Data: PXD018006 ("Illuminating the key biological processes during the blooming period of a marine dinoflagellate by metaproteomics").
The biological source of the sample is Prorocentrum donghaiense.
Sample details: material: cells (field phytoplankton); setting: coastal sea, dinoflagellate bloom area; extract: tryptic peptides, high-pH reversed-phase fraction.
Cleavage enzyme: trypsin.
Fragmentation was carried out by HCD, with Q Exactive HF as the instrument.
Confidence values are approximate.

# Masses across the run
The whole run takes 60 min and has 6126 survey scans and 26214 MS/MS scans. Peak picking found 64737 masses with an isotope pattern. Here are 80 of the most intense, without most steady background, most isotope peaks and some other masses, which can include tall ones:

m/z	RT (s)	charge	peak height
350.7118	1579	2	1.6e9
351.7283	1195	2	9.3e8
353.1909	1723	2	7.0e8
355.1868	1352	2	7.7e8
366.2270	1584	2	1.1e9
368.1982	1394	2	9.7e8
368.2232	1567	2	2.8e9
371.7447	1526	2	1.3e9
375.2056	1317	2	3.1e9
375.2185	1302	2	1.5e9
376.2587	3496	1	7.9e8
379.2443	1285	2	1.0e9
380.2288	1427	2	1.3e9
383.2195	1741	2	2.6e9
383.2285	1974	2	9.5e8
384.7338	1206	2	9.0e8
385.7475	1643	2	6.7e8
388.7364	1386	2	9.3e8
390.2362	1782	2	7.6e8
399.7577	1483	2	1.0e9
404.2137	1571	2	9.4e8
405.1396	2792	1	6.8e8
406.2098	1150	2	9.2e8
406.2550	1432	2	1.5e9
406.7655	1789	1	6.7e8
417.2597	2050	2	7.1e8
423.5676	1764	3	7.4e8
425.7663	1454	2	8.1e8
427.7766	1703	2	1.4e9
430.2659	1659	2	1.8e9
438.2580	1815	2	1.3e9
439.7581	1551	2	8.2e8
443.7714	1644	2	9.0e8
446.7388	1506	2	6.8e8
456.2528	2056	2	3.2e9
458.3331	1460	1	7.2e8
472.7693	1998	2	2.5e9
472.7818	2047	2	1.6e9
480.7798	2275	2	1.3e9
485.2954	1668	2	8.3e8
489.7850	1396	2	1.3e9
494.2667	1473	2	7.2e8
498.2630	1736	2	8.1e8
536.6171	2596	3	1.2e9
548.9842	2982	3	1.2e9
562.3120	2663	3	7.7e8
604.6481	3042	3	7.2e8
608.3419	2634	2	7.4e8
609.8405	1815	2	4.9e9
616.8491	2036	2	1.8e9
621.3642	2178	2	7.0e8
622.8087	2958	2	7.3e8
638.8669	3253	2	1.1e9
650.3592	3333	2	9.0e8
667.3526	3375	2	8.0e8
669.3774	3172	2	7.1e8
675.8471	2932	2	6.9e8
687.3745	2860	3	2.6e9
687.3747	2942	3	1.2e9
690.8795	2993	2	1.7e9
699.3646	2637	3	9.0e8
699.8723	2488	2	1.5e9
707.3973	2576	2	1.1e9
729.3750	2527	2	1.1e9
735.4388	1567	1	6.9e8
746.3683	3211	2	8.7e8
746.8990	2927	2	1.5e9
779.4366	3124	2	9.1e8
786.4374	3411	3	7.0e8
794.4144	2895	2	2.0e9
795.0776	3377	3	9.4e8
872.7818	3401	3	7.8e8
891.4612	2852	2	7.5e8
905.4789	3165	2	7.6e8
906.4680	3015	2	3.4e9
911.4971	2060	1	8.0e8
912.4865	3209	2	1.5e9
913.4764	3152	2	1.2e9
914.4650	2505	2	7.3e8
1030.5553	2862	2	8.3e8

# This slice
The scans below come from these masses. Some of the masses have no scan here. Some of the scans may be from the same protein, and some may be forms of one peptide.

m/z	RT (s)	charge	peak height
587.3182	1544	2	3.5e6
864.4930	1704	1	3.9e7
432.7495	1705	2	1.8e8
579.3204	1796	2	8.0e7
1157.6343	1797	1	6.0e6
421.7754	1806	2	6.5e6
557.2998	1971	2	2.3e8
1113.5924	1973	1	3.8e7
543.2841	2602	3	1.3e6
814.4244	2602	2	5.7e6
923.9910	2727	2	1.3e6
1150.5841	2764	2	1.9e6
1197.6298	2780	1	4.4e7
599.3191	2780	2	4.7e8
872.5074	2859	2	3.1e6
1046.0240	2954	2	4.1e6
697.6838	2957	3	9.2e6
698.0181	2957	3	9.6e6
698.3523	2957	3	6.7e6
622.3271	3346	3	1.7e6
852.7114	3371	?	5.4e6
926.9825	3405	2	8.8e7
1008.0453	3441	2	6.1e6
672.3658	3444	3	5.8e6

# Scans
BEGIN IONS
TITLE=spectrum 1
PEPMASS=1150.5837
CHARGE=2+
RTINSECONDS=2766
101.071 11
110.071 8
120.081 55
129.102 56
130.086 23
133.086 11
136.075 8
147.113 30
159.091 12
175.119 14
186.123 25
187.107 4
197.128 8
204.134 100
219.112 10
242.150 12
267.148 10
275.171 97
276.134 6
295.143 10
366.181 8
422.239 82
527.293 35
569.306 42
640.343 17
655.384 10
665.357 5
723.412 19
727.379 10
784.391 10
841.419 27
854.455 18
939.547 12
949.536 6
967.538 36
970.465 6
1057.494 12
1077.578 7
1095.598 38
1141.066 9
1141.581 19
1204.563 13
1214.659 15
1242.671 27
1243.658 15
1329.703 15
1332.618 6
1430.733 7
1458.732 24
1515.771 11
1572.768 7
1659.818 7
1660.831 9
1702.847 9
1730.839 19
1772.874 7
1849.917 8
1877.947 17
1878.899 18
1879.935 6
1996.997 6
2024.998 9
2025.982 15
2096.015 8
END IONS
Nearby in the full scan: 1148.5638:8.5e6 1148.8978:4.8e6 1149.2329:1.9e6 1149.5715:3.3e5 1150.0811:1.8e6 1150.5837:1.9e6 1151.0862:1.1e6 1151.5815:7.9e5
Best candidate: ELD(+14.02)RPVMIQFSEGGSAFFAGK, 0.35; E(+14.02)LDRPVMIQFSEGGSAFFAGK, 0.30; ELDR(+14.02)PVMIQFSEGGSAFFAGK, 0.20; another sequence or form, 0.15
Protein: fructose-bisphosphate aldolase (PCOR1329_LOCUS72216, A0ABN9X038, Prorocentrum cordatum)
Fragment assignments for the first candidate:
101.071 imm(Q)
120.081 imm(F)
129.102 y1-H2O+
130.086 y1-NH3+
147.113 y1+
186.123 y2-H2O+
187.107 y2-NH3+
197.128 internal PV
204.134 y2+
219.112 internal AF
242.150 internal IQ
267.148 internal FF-CO
275.171 y3+
276.134 internal QF
295.143 internal FF
366.181 internal AFF
422.239 y4+
569.306 y5+
640.343 y6+
727.379 y7+
784.391 y8+
841.419 y9+
970.465 y10+
1057.494 y11+
1204.563 y12+
1243.658 b10+
1332.618 y13+
1772.874 y17+
1878.899 b17+
2025.982 b18+

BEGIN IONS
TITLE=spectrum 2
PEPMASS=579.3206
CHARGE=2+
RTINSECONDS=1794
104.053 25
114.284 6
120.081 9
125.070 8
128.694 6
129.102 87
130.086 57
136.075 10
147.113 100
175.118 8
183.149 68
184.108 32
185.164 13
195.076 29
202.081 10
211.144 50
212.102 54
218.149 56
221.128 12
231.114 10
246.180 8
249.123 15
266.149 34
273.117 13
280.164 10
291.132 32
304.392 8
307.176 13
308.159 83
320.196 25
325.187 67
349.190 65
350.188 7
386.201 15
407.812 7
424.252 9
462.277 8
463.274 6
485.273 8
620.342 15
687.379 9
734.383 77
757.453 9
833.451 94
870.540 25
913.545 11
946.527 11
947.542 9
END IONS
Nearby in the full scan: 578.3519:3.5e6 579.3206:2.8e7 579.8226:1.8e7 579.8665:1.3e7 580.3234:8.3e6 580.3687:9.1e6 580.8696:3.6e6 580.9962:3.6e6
Best candidate: NPLVNSAIMAK, 0.99
Protein: a variant or close relative of Large ribosomal subunit protein uL4 C-terminal domain-containing protein (PCOR1329_LOCUS18157, A0ABN9R6W0, Prorocentrum cordatum)
Fragment assignments:
104.053 imm(M)
129.102 y1-H2O+
130.086 y1-NH3+
147.113 y1+
183.149 internal PL-CO
184.108 a2+
195.076 b2-NH3+
202.081 internal NS
211.144 internal PL
212.102 b2+
218.149 y2+
273.117 internal NSA
307.176 b3-H2O+
308.159 b3-NH3+
325.187 b3+
349.190 y3+
386.201 internal NSAI
424.252 b4+
462.277 y4+
620.342 y6+
734.383 y7+
833.451 y8+
946.527 y9+

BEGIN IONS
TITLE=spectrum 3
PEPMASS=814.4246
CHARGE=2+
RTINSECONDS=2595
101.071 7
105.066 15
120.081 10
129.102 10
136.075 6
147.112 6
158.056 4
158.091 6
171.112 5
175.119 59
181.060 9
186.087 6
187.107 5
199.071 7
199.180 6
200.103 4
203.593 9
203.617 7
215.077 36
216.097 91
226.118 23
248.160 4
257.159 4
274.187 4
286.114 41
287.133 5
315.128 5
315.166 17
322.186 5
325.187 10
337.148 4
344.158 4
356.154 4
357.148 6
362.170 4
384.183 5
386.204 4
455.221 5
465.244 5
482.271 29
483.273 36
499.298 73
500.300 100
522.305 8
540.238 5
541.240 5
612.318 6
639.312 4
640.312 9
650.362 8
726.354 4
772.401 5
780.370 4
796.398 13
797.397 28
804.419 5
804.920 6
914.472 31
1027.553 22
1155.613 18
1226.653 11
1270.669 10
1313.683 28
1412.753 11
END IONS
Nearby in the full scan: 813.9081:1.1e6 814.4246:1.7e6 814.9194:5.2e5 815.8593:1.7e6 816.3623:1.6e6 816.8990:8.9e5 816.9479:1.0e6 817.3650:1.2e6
Best candidate: SQVSAQITYQSLFR, 0.99
Protein: SecA family profile domain-containing protein (PCOR1329_LOCUS61387, A0ABN9VXD9, Prorocentrum cordatum)
Fragment assignments:
101.071 imm(Q)
120.081 imm(F)
136.075 imm(Y)
158.091 y1-NH3+
175.119 y1+
199.071 b2-NH3+
216.097 b2+
287.133 internal SAQ
315.166 b3+
322.186 y2+
384.183 b4-H2O+
386.204 internal QVSA
455.221 b5-H2O+
522.305 y4+
650.362 y5+
796.398 y6-NH3+
914.472 y7+
1027.553 y8+
1155.613 y9+
1226.653 y10+
1313.683 y11+
1412.753 y12+

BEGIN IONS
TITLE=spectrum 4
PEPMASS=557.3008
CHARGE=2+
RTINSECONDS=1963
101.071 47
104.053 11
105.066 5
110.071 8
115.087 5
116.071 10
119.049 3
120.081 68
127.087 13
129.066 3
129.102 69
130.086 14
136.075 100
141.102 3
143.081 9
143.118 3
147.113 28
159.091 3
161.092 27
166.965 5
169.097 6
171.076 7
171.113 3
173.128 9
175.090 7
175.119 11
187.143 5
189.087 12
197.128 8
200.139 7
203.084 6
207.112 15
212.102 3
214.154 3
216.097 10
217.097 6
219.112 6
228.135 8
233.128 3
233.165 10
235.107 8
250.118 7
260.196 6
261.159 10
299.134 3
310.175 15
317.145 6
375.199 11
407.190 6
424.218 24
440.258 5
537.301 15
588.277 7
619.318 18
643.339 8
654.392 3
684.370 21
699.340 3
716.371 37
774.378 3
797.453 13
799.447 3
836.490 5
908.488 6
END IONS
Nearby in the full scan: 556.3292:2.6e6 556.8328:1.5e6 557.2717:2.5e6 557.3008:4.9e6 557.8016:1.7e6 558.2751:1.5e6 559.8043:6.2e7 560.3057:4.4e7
Best candidate: TSQLFINYK, 0.99
Protein: Peptidyl-prolyl cis-trans isomerase (PCOR1329_LOCUS42398, A0ABN9TU90, Prorocentrum cordatum)
Fragment assignments:
101.071 imm(Q)
120.081 imm(F)
129.102 y1-H2O+
130.086 y1-NH3+
136.075 imm(Y)
147.113 y1+
161.092 a2+
171.076 b2-H2O+
189.087 b2+
200.139 internal IN-CO
216.097 internal SQ
228.135 internal IN
233.165 internal LF-CO
261.159 internal LF
299.134 b3-H2O+
310.175 y2+
317.145 b3+
375.199 internal FIN
407.190 y3-NH3+
424.218 y3+
537.301 y4+
684.370 y5+
797.453 y6+
908.488 y7-NH3+

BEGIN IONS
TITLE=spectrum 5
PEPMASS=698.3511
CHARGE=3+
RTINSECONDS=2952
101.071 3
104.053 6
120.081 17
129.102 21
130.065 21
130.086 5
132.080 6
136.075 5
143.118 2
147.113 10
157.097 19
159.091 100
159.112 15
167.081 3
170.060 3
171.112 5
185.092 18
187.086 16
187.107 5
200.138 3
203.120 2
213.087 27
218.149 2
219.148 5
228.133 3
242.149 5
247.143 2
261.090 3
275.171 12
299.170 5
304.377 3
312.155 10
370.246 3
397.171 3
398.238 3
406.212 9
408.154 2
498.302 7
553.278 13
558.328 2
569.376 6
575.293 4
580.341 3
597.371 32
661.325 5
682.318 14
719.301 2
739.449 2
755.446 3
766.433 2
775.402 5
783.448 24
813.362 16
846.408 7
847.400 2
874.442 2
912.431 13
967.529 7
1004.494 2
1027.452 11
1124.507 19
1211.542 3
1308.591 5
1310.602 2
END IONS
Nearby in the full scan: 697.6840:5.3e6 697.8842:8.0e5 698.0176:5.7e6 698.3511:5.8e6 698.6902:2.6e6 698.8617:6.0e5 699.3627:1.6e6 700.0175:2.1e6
Best candidate: KAGIQVWPSPDVMEFMGAK selected as M+2, 0.99
Protein: a variant or close relative of DUF6815 domain-containing protein (PCOR1329_LOCUS20026, A0ABN9REF9, Prorocentrum cordatum)
Fragment assignments:
101.071 imm(Q)
104.053 imm(M)
120.081 b3-H2O++
129.102 y1-H2O+
130.086 y1-NH3+
143.118 internal GI-CO
147.113 y1+
157.097 internal PS-CO
159.091 imm(W)
167.081 internal PS-H2O
171.112 internal GI
185.092 internal PS
200.138 b2+
213.087 internal PD
218.149 y2+
228.133 internal QV
242.149 internal IQ
261.090 internal ME
275.171 y3+
299.170 internal GIQ
312.155 internal PDV
370.246 b4+
397.171 internal PSPD
398.238 internal GIQV
406.212 y4+
408.154 internal MEF
498.302 b5+
553.278 y5+
569.376 a6+
580.341 b6-NH3+
597.371 b6+
682.318 y6+
719.301 internal PDVMEF
766.433 b7-NH3+
783.448 b7+
813.362 y7+
912.431 y8+
967.529 b9+
1027.452 y9+
1124.507 y10+
1211.542 y11+
1308.591 y12+

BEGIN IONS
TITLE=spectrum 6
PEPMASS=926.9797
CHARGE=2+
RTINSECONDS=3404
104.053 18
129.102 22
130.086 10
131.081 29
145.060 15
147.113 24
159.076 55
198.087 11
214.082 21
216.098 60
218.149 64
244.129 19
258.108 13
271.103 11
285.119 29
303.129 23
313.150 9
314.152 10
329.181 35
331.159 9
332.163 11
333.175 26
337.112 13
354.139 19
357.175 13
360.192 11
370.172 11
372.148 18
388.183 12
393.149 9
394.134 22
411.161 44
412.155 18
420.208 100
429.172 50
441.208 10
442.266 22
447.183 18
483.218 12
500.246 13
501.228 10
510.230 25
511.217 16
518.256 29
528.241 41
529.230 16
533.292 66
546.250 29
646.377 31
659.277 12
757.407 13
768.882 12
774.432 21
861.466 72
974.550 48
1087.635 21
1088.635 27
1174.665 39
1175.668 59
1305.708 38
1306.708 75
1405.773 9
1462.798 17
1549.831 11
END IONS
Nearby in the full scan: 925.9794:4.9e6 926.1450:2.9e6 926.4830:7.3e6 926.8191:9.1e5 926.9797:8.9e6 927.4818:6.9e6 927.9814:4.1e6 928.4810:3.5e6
Best candidate: SAGSSGVM(+15.99)ALLSQIVTDAK selected as M+2, 0.99
Protein: Uncharacterized protein (PCOR1329_LOCUS1608, A0ABN9PD86, Prorocentrum cordatum)
Fragment assignments:
104.053 imm(M)
129.102 y1-H2O+
130.086 y1-NH3+
131.081 a2+
145.060 internal GS
147.113 y1+
159.076 b2+
198.087 b3-H2O+
216.098 b3+
218.149 y2+
244.129 internal SGV
285.119 b4-H2O+
303.129 b4+
329.181 internal LSQ
331.159 internal SSGV
332.163 internal M(+15.99)AL
333.175 y3+
372.148 b5-H2O+
429.172 b6-H2O+
442.266 internal LLSQ
447.183 b6+
518.256 a7+
528.241 b7-H2O+
533.292 y5+
546.250 b7+
646.377 y6+
757.407 y7-NH3+
774.432 y7+
861.466 y8+
974.550 y9+
1087.635 y10+
1088.635 y10+ 13C
1305.708 y12+
1306.708 y12+ 13C

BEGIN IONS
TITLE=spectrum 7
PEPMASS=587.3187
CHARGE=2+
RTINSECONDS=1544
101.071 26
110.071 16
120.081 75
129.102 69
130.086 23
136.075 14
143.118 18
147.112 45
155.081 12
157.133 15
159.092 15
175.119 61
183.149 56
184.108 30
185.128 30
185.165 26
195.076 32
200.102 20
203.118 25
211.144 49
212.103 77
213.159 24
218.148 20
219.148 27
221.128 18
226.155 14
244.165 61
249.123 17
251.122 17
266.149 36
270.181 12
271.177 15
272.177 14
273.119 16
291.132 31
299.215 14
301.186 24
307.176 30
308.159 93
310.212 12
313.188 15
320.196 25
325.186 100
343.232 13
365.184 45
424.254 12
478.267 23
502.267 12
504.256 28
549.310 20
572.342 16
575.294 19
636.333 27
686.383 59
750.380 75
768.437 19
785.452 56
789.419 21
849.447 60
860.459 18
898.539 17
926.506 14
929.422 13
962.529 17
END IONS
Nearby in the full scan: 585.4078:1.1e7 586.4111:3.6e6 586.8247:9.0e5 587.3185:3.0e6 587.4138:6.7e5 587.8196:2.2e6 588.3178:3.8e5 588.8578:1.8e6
Relative to scan 2, this peptide measures about 16.00 Da heavier. The peaks in common include scan 2's b2+, b3+, b4+, y1+ and y2+. Shifted by that mass: scan 2's y3+ to 365.184, y4+ to 478.267, y6+ to 636.333, y7+ to 750.380, y8+ to 849.447.
Best candidate: NPLVNSAIM(+15.99)AK, 0.99
Protein: a variant or close relative of Large ribosomal subunit protein uL4 C-terminal domain-containing protein (PCOR1329_LOCUS18157, A0ABN9R6W0, Prorocentrum cordatum)
Fragment assignments:
129.102 y1-H2O+
130.086 y1-NH3+
147.112 y1+
184.108 a2+
195.076 b2-NH3+
212.103 b2+
218.148 y2+
273.119 internal NSA
301.186 y3-CH4SO+
307.176 b3-H2O+
308.159 b3-NH3+
310.212 internal PLV
325.186 b3+
365.184 y3+
424.254 b4+
478.267 y4+
549.310 y5+
572.342 y6-CH4SO+
636.333 y6+
686.383 y7-CH4SO+
750.380 y7+
785.452 y8-CH4SO+
849.447 y8+
962.529 y9+

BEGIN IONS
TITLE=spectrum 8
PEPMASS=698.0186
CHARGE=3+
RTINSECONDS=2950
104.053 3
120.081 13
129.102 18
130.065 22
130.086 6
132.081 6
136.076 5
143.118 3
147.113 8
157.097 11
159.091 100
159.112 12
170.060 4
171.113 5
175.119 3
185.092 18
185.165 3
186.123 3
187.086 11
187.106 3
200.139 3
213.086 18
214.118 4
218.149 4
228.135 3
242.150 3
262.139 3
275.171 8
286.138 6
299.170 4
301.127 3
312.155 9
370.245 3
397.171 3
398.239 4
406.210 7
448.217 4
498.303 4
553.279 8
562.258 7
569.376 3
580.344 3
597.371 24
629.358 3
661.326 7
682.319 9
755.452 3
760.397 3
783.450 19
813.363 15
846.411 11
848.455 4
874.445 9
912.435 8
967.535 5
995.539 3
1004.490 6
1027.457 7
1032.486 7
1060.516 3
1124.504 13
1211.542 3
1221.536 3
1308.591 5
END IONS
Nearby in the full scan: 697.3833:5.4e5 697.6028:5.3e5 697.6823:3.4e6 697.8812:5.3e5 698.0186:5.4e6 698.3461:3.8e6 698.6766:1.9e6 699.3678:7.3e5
Best candidate: KAGIQVWPSPDVMEFMGAK selected as M+1, 0.99
Protein: a variant or close relative of DUF6815 domain-containing protein (PCOR1329_LOCUS20026, A0ABN9REF9, Prorocentrum cordatum)
Fragment assignments:
104.053 imm(M)
120.081 b3-H2O++
129.102 y1-H2O+
130.086 y1-NH3+
143.118 internal GI-CO
147.113 y1+
157.097 internal PS-CO
159.091 imm(W)
171.113 internal GI
185.092 internal PS
200.139 b2+
213.086 internal PD
218.149 y2+
228.135 internal QV
242.150 internal IQ
275.171 y3+
299.170 internal GIQ
312.155 internal PDV
370.245 b4+
397.171 internal PSPD
398.239 internal GIQV
406.210 y4+
498.303 b5+
553.279 y5+
569.376 a6+
580.344 b6-NH3+
597.371 b6+
682.319 y6+
755.452 a7+
783.450 b7+
813.363 y7+
912.435 y8+
967.535 b9+
1027.457 y9+
1124.504 y10+
1211.542 y11+
1308.591 y12+

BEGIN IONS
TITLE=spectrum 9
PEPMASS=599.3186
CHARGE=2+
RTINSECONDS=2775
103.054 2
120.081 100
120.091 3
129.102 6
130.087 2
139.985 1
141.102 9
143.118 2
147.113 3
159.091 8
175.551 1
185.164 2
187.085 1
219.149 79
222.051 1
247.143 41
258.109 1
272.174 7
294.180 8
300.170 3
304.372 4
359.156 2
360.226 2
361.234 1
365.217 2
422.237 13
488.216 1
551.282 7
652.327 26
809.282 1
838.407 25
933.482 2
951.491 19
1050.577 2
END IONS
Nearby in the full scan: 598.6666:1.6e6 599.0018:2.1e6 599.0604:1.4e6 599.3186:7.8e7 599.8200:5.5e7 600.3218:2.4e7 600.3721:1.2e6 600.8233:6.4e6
Best candidate: FVIWTEGAFK, 0.99
Protein: Large ribosomal subunit protein uL4 C-terminal domain-containing protein (PCOR1329_LOCUS18157, A0ABN9R6W0, Prorocentrum cordatum)
Fragment assignments:
120.081 imm(F)
129.102 y1-H2O+
130.087 y1-NH3+
147.113 y1+
159.091 imm(W)
219.149 a2+
247.143 b2+
258.109 internal EGA
272.174 internal IW-CO
294.180 y2+
300.170 internal IW
359.156 internal TEGA
360.226 b3+
365.217 y3+
422.237 y4+
551.282 y5+
652.327 y6+
838.407 y7+
933.482 y8-H2O+
951.491 y8+

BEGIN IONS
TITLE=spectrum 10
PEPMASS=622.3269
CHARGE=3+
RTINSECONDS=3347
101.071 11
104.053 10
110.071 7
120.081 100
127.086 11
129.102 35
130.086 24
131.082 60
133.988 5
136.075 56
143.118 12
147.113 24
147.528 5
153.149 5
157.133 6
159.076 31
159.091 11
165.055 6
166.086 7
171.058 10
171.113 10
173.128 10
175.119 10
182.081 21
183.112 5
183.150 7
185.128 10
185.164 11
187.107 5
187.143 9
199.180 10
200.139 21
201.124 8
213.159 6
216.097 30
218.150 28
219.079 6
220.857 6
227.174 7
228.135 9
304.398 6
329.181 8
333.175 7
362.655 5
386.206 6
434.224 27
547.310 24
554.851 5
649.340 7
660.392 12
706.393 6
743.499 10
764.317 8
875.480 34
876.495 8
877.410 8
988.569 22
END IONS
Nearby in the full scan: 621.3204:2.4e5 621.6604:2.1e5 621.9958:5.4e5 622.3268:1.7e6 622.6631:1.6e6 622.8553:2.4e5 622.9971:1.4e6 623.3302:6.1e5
Best candidate: unassigned

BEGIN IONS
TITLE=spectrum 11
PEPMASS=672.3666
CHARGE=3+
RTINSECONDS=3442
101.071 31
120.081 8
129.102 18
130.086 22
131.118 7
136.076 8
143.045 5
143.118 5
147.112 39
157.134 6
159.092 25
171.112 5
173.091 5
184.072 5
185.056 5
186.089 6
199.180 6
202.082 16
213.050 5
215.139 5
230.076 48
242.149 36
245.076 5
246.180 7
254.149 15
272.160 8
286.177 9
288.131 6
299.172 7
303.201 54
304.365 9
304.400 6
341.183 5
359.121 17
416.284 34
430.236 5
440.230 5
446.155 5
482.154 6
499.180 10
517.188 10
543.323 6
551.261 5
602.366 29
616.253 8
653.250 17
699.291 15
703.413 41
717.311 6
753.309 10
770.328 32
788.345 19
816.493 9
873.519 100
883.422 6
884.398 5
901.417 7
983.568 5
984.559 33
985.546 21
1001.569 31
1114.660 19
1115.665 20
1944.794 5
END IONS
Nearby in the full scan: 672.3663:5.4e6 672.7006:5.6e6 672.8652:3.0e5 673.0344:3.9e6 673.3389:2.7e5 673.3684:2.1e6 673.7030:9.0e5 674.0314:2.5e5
Best candidate: NDESAVTAIIQGLTWLGVK, 0.99
Protein: glutamate--tRNA ligase (PCOR1329_LOCUS40894, A0ABN9TNV8, Prorocentrum cordatum)
Fragment assignments:
101.071 imm(Q)
129.102 y1-H2O+
130.086 y1-NH3+
143.118 internal AV-CO
147.112 y1+
159.092 imm(W)
171.112 internal AV
173.091 internal TA
186.089 internal QG
202.082 a2+
213.050 b2-NH3+
215.139 internal LT
230.076 b2+
242.149 internal IQ
245.076 internal DE
246.180 y2+
254.149 internal AVT-H2O
272.160 internal AVT
286.177 y3-NH3+
299.172 internal IQG
303.201 y3+
359.121 b3+
416.284 y4+
446.155 b4+
499.180 b5-H2O+
517.188 b5+
602.366 y5+
616.253 b6+
699.291 b7-H2O+
703.413 y6+
717.311 b7+
770.328 b8-H2O+
788.345 b8+
816.493 y7+
873.519 y8+
883.422 b9-H2O+
884.398 b9-NH3+
901.417 b9+
983.568 y9-H2O+
984.559 y9-NH3+
1001.569 y9+
1114.660 y10+
1115.665 y10+ 13C

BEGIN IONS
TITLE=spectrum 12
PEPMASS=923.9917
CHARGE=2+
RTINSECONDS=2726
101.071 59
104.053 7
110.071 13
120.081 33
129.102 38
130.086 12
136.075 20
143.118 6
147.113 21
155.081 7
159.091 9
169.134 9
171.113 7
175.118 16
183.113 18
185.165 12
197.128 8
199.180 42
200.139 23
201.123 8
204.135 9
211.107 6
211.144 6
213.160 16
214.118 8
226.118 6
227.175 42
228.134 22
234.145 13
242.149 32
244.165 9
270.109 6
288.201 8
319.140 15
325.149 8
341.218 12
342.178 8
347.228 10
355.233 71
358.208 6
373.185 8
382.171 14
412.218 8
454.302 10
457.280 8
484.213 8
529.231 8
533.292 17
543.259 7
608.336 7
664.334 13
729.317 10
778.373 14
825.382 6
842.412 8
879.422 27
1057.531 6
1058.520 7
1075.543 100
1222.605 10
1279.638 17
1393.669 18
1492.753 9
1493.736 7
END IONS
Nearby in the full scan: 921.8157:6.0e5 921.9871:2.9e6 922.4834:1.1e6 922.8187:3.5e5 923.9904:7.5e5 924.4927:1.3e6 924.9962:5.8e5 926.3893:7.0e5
Best candidate: ILQVNGFPVTNMGELSK, 0.99
Protein: PDZ domain-containing protein (PCOR1329_LOCUS59833, A0ABN9VS94, Prorocentrum cordatum)
Fragment assignments:
101.071 imm(Q)
104.053 imm(M)
120.081 imm(F)
129.102 y1-H2O+
130.086 y1-NH3+
147.113 y1+
169.134 internal PV-CO
183.113 internal VT-H2O
197.128 internal PV
199.180 a2+
200.139 internal QV-CO
201.123 internal VT
214.118 internal VN
227.175 b2+
228.134 internal QV
234.145 y2+
242.149 internal LQ
319.140 internal NGF
341.218 internal LQV
342.178 internal QVN
347.228 y3+
355.233 b3+
412.218 internal PVTN
454.302 b4+
533.292 y5+
543.259 internal PVTNM
608.336 b6-NH3+
664.334 y6+
778.373 y7+
879.422 y8+
1057.531 y10-H2O+
1058.520 y10-NH3+
1075.543 y10+
1222.605 y11+
1279.638 y12+
1393.669 y13+
1492.753 y14+

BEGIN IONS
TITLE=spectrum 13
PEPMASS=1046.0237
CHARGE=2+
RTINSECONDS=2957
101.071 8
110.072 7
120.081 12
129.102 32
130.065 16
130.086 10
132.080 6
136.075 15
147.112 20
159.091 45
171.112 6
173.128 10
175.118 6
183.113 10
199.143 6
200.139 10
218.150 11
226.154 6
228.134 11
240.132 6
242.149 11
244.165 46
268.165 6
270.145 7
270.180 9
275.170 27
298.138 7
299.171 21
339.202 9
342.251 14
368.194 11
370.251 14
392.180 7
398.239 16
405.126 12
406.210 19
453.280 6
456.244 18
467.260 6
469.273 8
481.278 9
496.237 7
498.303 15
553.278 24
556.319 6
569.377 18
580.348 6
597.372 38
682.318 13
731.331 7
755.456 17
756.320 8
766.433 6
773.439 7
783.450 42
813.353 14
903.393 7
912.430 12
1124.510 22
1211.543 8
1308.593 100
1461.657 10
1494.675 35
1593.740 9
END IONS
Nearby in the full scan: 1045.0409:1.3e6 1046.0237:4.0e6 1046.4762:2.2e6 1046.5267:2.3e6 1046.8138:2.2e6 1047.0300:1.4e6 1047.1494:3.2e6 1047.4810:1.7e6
Best candidate: KAGIQVWPSPDVMEFMGAK, 0.99
Protein: a variant or close relative of DUF6815 domain-containing protein (PCOR1329_LOCUS20026, A0ABN9REF9, Prorocentrum cordatum)
Fragment assignments:
101.071 imm(Q)
120.081 imm(F)
129.102 y1-H2O+
130.086 y1-NH3+
147.112 y1+
159.091 imm(W)
171.112 internal GI
183.113 b2-NH3+
200.139 b2+
218.150 y2+
228.134 internal QV
240.132 b3-NH3+
242.149 internal IQ
275.170 y3+
299.171 internal GIQ
398.239 internal GIQV
406.210 y4+
481.278 b5-NH3+
496.237 internal PSPDV
498.303 b5+
553.278 y5+
569.377 a6+
580.348 b6-NH3+
597.372 b6+
682.318 y6+
755.456 a7+
783.450 b7+
813.353 y7+
912.430 y8+
1124.510 y10+
1211.543 y11+
1308.593 y12+
1494.675 y13+
1593.740 y14+

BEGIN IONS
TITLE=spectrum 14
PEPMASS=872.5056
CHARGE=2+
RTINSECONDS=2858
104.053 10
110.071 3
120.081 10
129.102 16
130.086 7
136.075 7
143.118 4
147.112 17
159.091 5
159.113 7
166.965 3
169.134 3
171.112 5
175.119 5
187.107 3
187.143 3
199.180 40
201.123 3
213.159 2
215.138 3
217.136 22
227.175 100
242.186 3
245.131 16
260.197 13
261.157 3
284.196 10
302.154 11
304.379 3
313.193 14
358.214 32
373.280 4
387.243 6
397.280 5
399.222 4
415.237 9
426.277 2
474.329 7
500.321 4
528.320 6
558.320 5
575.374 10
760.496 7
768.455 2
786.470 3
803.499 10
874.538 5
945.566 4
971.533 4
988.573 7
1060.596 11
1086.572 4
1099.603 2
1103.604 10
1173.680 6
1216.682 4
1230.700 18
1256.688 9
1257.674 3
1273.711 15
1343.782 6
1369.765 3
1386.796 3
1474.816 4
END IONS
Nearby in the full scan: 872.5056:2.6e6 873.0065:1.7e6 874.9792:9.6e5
Best candidate: LLMLGLDNAGK(+43.01)TTILK, 0.90
Protein: ADP-ribosylation factor-like protein 3 (PCOR1329_LOCUS26770, A0ABN9S5X4, Prorocentrum cordatum)
Fragment assignments:
104.053 imm(M)
129.102 y1-H2O+
130.086 y1-NH3+
143.118 internal LG-CO
147.112 y1+
171.112 internal LG
187.143 internal TI-CO
199.180 a2+
215.138 internal TI
217.136 internal LM-CO
227.175 b2+
242.186 y2-H2O+
245.131 internal LM
260.197 y2+
284.196 internal LGL
302.154 internal MLG
358.214 b3+
373.280 y3+
399.222 internal LGLD
415.237 internal LMLG
474.329 y4+
528.320 b5+
575.374 y5+
786.470 y7-NH3+
803.499 y7+
874.538 y8+
988.573 y9+
1086.572 y10-NH3+
1103.604 y10+
1216.682 y11+
1256.688 y12-NH3+
1273.711 y12+
1369.765 y13-NH3+
1386.796 y13+

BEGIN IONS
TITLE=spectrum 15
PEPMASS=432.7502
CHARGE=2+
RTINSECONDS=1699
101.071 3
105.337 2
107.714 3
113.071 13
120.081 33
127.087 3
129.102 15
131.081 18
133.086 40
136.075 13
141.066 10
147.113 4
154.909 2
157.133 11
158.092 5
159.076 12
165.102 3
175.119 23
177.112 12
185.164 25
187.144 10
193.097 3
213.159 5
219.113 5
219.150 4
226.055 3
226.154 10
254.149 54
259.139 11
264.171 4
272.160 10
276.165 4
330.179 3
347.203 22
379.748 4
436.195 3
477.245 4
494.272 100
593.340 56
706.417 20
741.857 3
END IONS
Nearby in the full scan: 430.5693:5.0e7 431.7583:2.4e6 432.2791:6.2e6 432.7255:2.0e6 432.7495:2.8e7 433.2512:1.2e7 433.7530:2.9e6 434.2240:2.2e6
Best candidate: GTLVFATR, 0.99
Protein: Peptidyl-prolyl cis-trans isomerase (PCOR1329_LOCUS42398, A0ABN9TU90, Prorocentrum cordatum)
Fragment assignments:
120.081 imm(F)
131.081 a2+
141.066 b2-H2O+
158.092 y1-NH3+
159.076 b2+
175.119 y1+
185.164 internal LV-CO
213.159 internal LV
219.113 internal FA
254.149 b3-H2O+
259.139 y2-NH3+
272.160 b3+
276.165 y2+
330.179 y3-NH3+
347.203 y3+
477.245 y4-NH3+
494.272 y4+
593.340 y5+
706.417 y6+

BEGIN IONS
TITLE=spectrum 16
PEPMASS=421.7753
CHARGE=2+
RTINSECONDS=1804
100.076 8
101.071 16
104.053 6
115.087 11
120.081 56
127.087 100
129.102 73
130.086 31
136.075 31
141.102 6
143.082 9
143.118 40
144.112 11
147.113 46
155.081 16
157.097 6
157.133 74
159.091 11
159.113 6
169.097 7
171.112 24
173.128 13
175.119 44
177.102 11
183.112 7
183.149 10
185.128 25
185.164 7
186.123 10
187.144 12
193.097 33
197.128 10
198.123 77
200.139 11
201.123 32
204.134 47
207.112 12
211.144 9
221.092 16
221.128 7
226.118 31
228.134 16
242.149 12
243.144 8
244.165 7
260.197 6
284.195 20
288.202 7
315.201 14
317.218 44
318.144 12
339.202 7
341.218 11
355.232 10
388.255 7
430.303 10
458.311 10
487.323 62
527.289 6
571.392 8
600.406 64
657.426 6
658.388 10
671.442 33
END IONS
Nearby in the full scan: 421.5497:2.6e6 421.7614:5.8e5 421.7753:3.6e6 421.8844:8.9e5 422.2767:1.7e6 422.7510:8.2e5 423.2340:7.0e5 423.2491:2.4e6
Best candidate: (+43.01)-KALGILGK, 0.75; K(+43.01)ALGILGK, 0.15
Protein: DUF6815 domain-containing protein (PCOR1329_LOCUS20026, A0ABN9REF9, Prorocentrum cordatum)
Fragment assignments for the first candidate:
129.102 y1-H2O+
130.086 y1-NH3+
144.112 a1+
147.113 y1+
186.123 y2-H2O+
198.123 b4-H2O++
204.134 y2+
226.118 b2-NH3+
242.149 internal ALG
243.144 b2+
244.165 y5++
284.195 internal LGI
317.218 y3+
339.202 b3-NH3+
341.218 internal GILG
355.232 internal ALGI
430.303 y4+
487.323 y5+
600.406 y6+
671.442 y7+

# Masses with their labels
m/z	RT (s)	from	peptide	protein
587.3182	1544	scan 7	NPLVNSAIM(+15.99)AK	a variant or close relative of Large ribosomal subunit protein uL4 C-terminal domain-containing protein (A0ABN9R6W0)
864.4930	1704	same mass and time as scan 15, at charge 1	GTLVFATR	Peptidyl-prolyl cis-trans isomerase (A0ABN9TU90)
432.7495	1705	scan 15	GTLVFATR	Peptidyl-prolyl cis-trans isomerase (A0ABN9TU90)
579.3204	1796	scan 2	NPLVNSAIMAK	a variant or close relative of Large ribosomal subunit protein uL4 C-terminal domain-containing protein (A0ABN9R6W0)
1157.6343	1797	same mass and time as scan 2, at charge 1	NPLVNSAIMAK	a variant or close relative of Large ribosomal subunit protein uL4 C-terminal domain-containing protein (A0ABN9R6W0)
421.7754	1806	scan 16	(+43.01)-KALGILGK (site uncertain)	DUF6815 domain-containing protein (A0ABN9REF9)
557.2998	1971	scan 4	TSQLFINYK	Peptidyl-prolyl cis-trans isomerase (A0ABN9TU90)
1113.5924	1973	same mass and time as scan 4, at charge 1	TSQLFINYK	Peptidyl-prolyl cis-trans isomerase (A0ABN9TU90)
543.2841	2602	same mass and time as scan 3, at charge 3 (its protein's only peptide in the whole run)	SQVSAQITYQSLFR	SecA family profile domain-containing protein (A0ABN9VXD9) (rests on one peptide)
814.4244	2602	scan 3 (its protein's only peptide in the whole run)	SQVSAQITYQSLFR	SecA family profile domain-containing protein (A0ABN9VXD9) (rests on one peptide)
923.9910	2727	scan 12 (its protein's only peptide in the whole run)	ILQVNGFPVTNMGELSK	PDZ domain-containing protein (A0ABN9VS94) (rests on one peptide)
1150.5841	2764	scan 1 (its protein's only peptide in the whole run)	ELD(+14.02)RPVMIQFSEGGSAFFAGK (site uncertain)	fructose-bisphosphate aldolase (A0ABN9X038) (rests on one peptide)
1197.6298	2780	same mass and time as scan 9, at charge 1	FVIWTEGAFK	Large ribosomal subunit protein uL4 C-terminal domain-containing protein (A0ABN9R6W0)
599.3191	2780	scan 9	FVIWTEGAFK	Large ribosomal subunit protein uL4 C-terminal domain-containing protein (A0ABN9R6W0)
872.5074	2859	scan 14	LLMLGLDNAGK(+43.01)TTILK	ADP-ribosylation factor-like protein 3 (A0ABN9S5X4)
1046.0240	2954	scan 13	KAGIQVWPSPDVMEFMGAK	a variant or close relative of DUF6815 domain-containing protein (A0ABN9REF9)
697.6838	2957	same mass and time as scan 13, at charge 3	KAGIQVWPSPDVMEFMGAK	a variant or close relative of DUF6815 domain-containing protein (A0ABN9REF9)
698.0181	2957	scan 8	KAGIQVWPSPDVMEFMGAK selected as M+1	a variant or close relative of DUF6815 domain-containing protein (A0ABN9REF9)
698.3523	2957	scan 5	KAGIQVWPSPDVMEFMGAK selected as M+2	a variant or close relative of DUF6815 domain-containing protein (A0ABN9REF9)
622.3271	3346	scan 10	unknown	-
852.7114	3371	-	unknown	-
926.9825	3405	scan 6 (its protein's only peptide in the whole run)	SAGSSGVM(+15.99)ALLSQIVTDAK selected as M+2	Uncharacterized protein (A0ABN9PD86) (rests on one peptide)
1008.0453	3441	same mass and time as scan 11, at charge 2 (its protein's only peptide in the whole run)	NDESAVTAIIQGLTWLGVK	glutamate--tRNA ligase (A0ABN9TNV8) (rests on one peptide)
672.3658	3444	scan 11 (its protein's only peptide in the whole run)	NDESAVTAIIQGLTWLGVK	glutamate--tRNA ligase (A0ABN9TNV8) (rests on one peptide)

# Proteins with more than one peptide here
- Scans 2, 7 and 9: 2 peptides of Large ribosomal subunit protein uL4 C-terminal domain-containing protein (PCOR1329_LOCUS18157, A0ABN9R6W0, Prorocentrum cordatum) or of its close relatives.
- Scans 4 and 15: 2 peptides of Peptidyl-prolyl cis-trans isomerase (PCOR1329_LOCUS42398, A0ABN9TU90, Prorocentrum cordatum). These scans cover residues 157-164 and 170-178 of its 243 residues.
- Scans 5, 8, 13 and 16: 2 peptides of DUF6815 domain-containing protein (PCOR1329_LOCUS20026, A0ABN9REF9, Prorocentrum cordatum) or of its close relatives.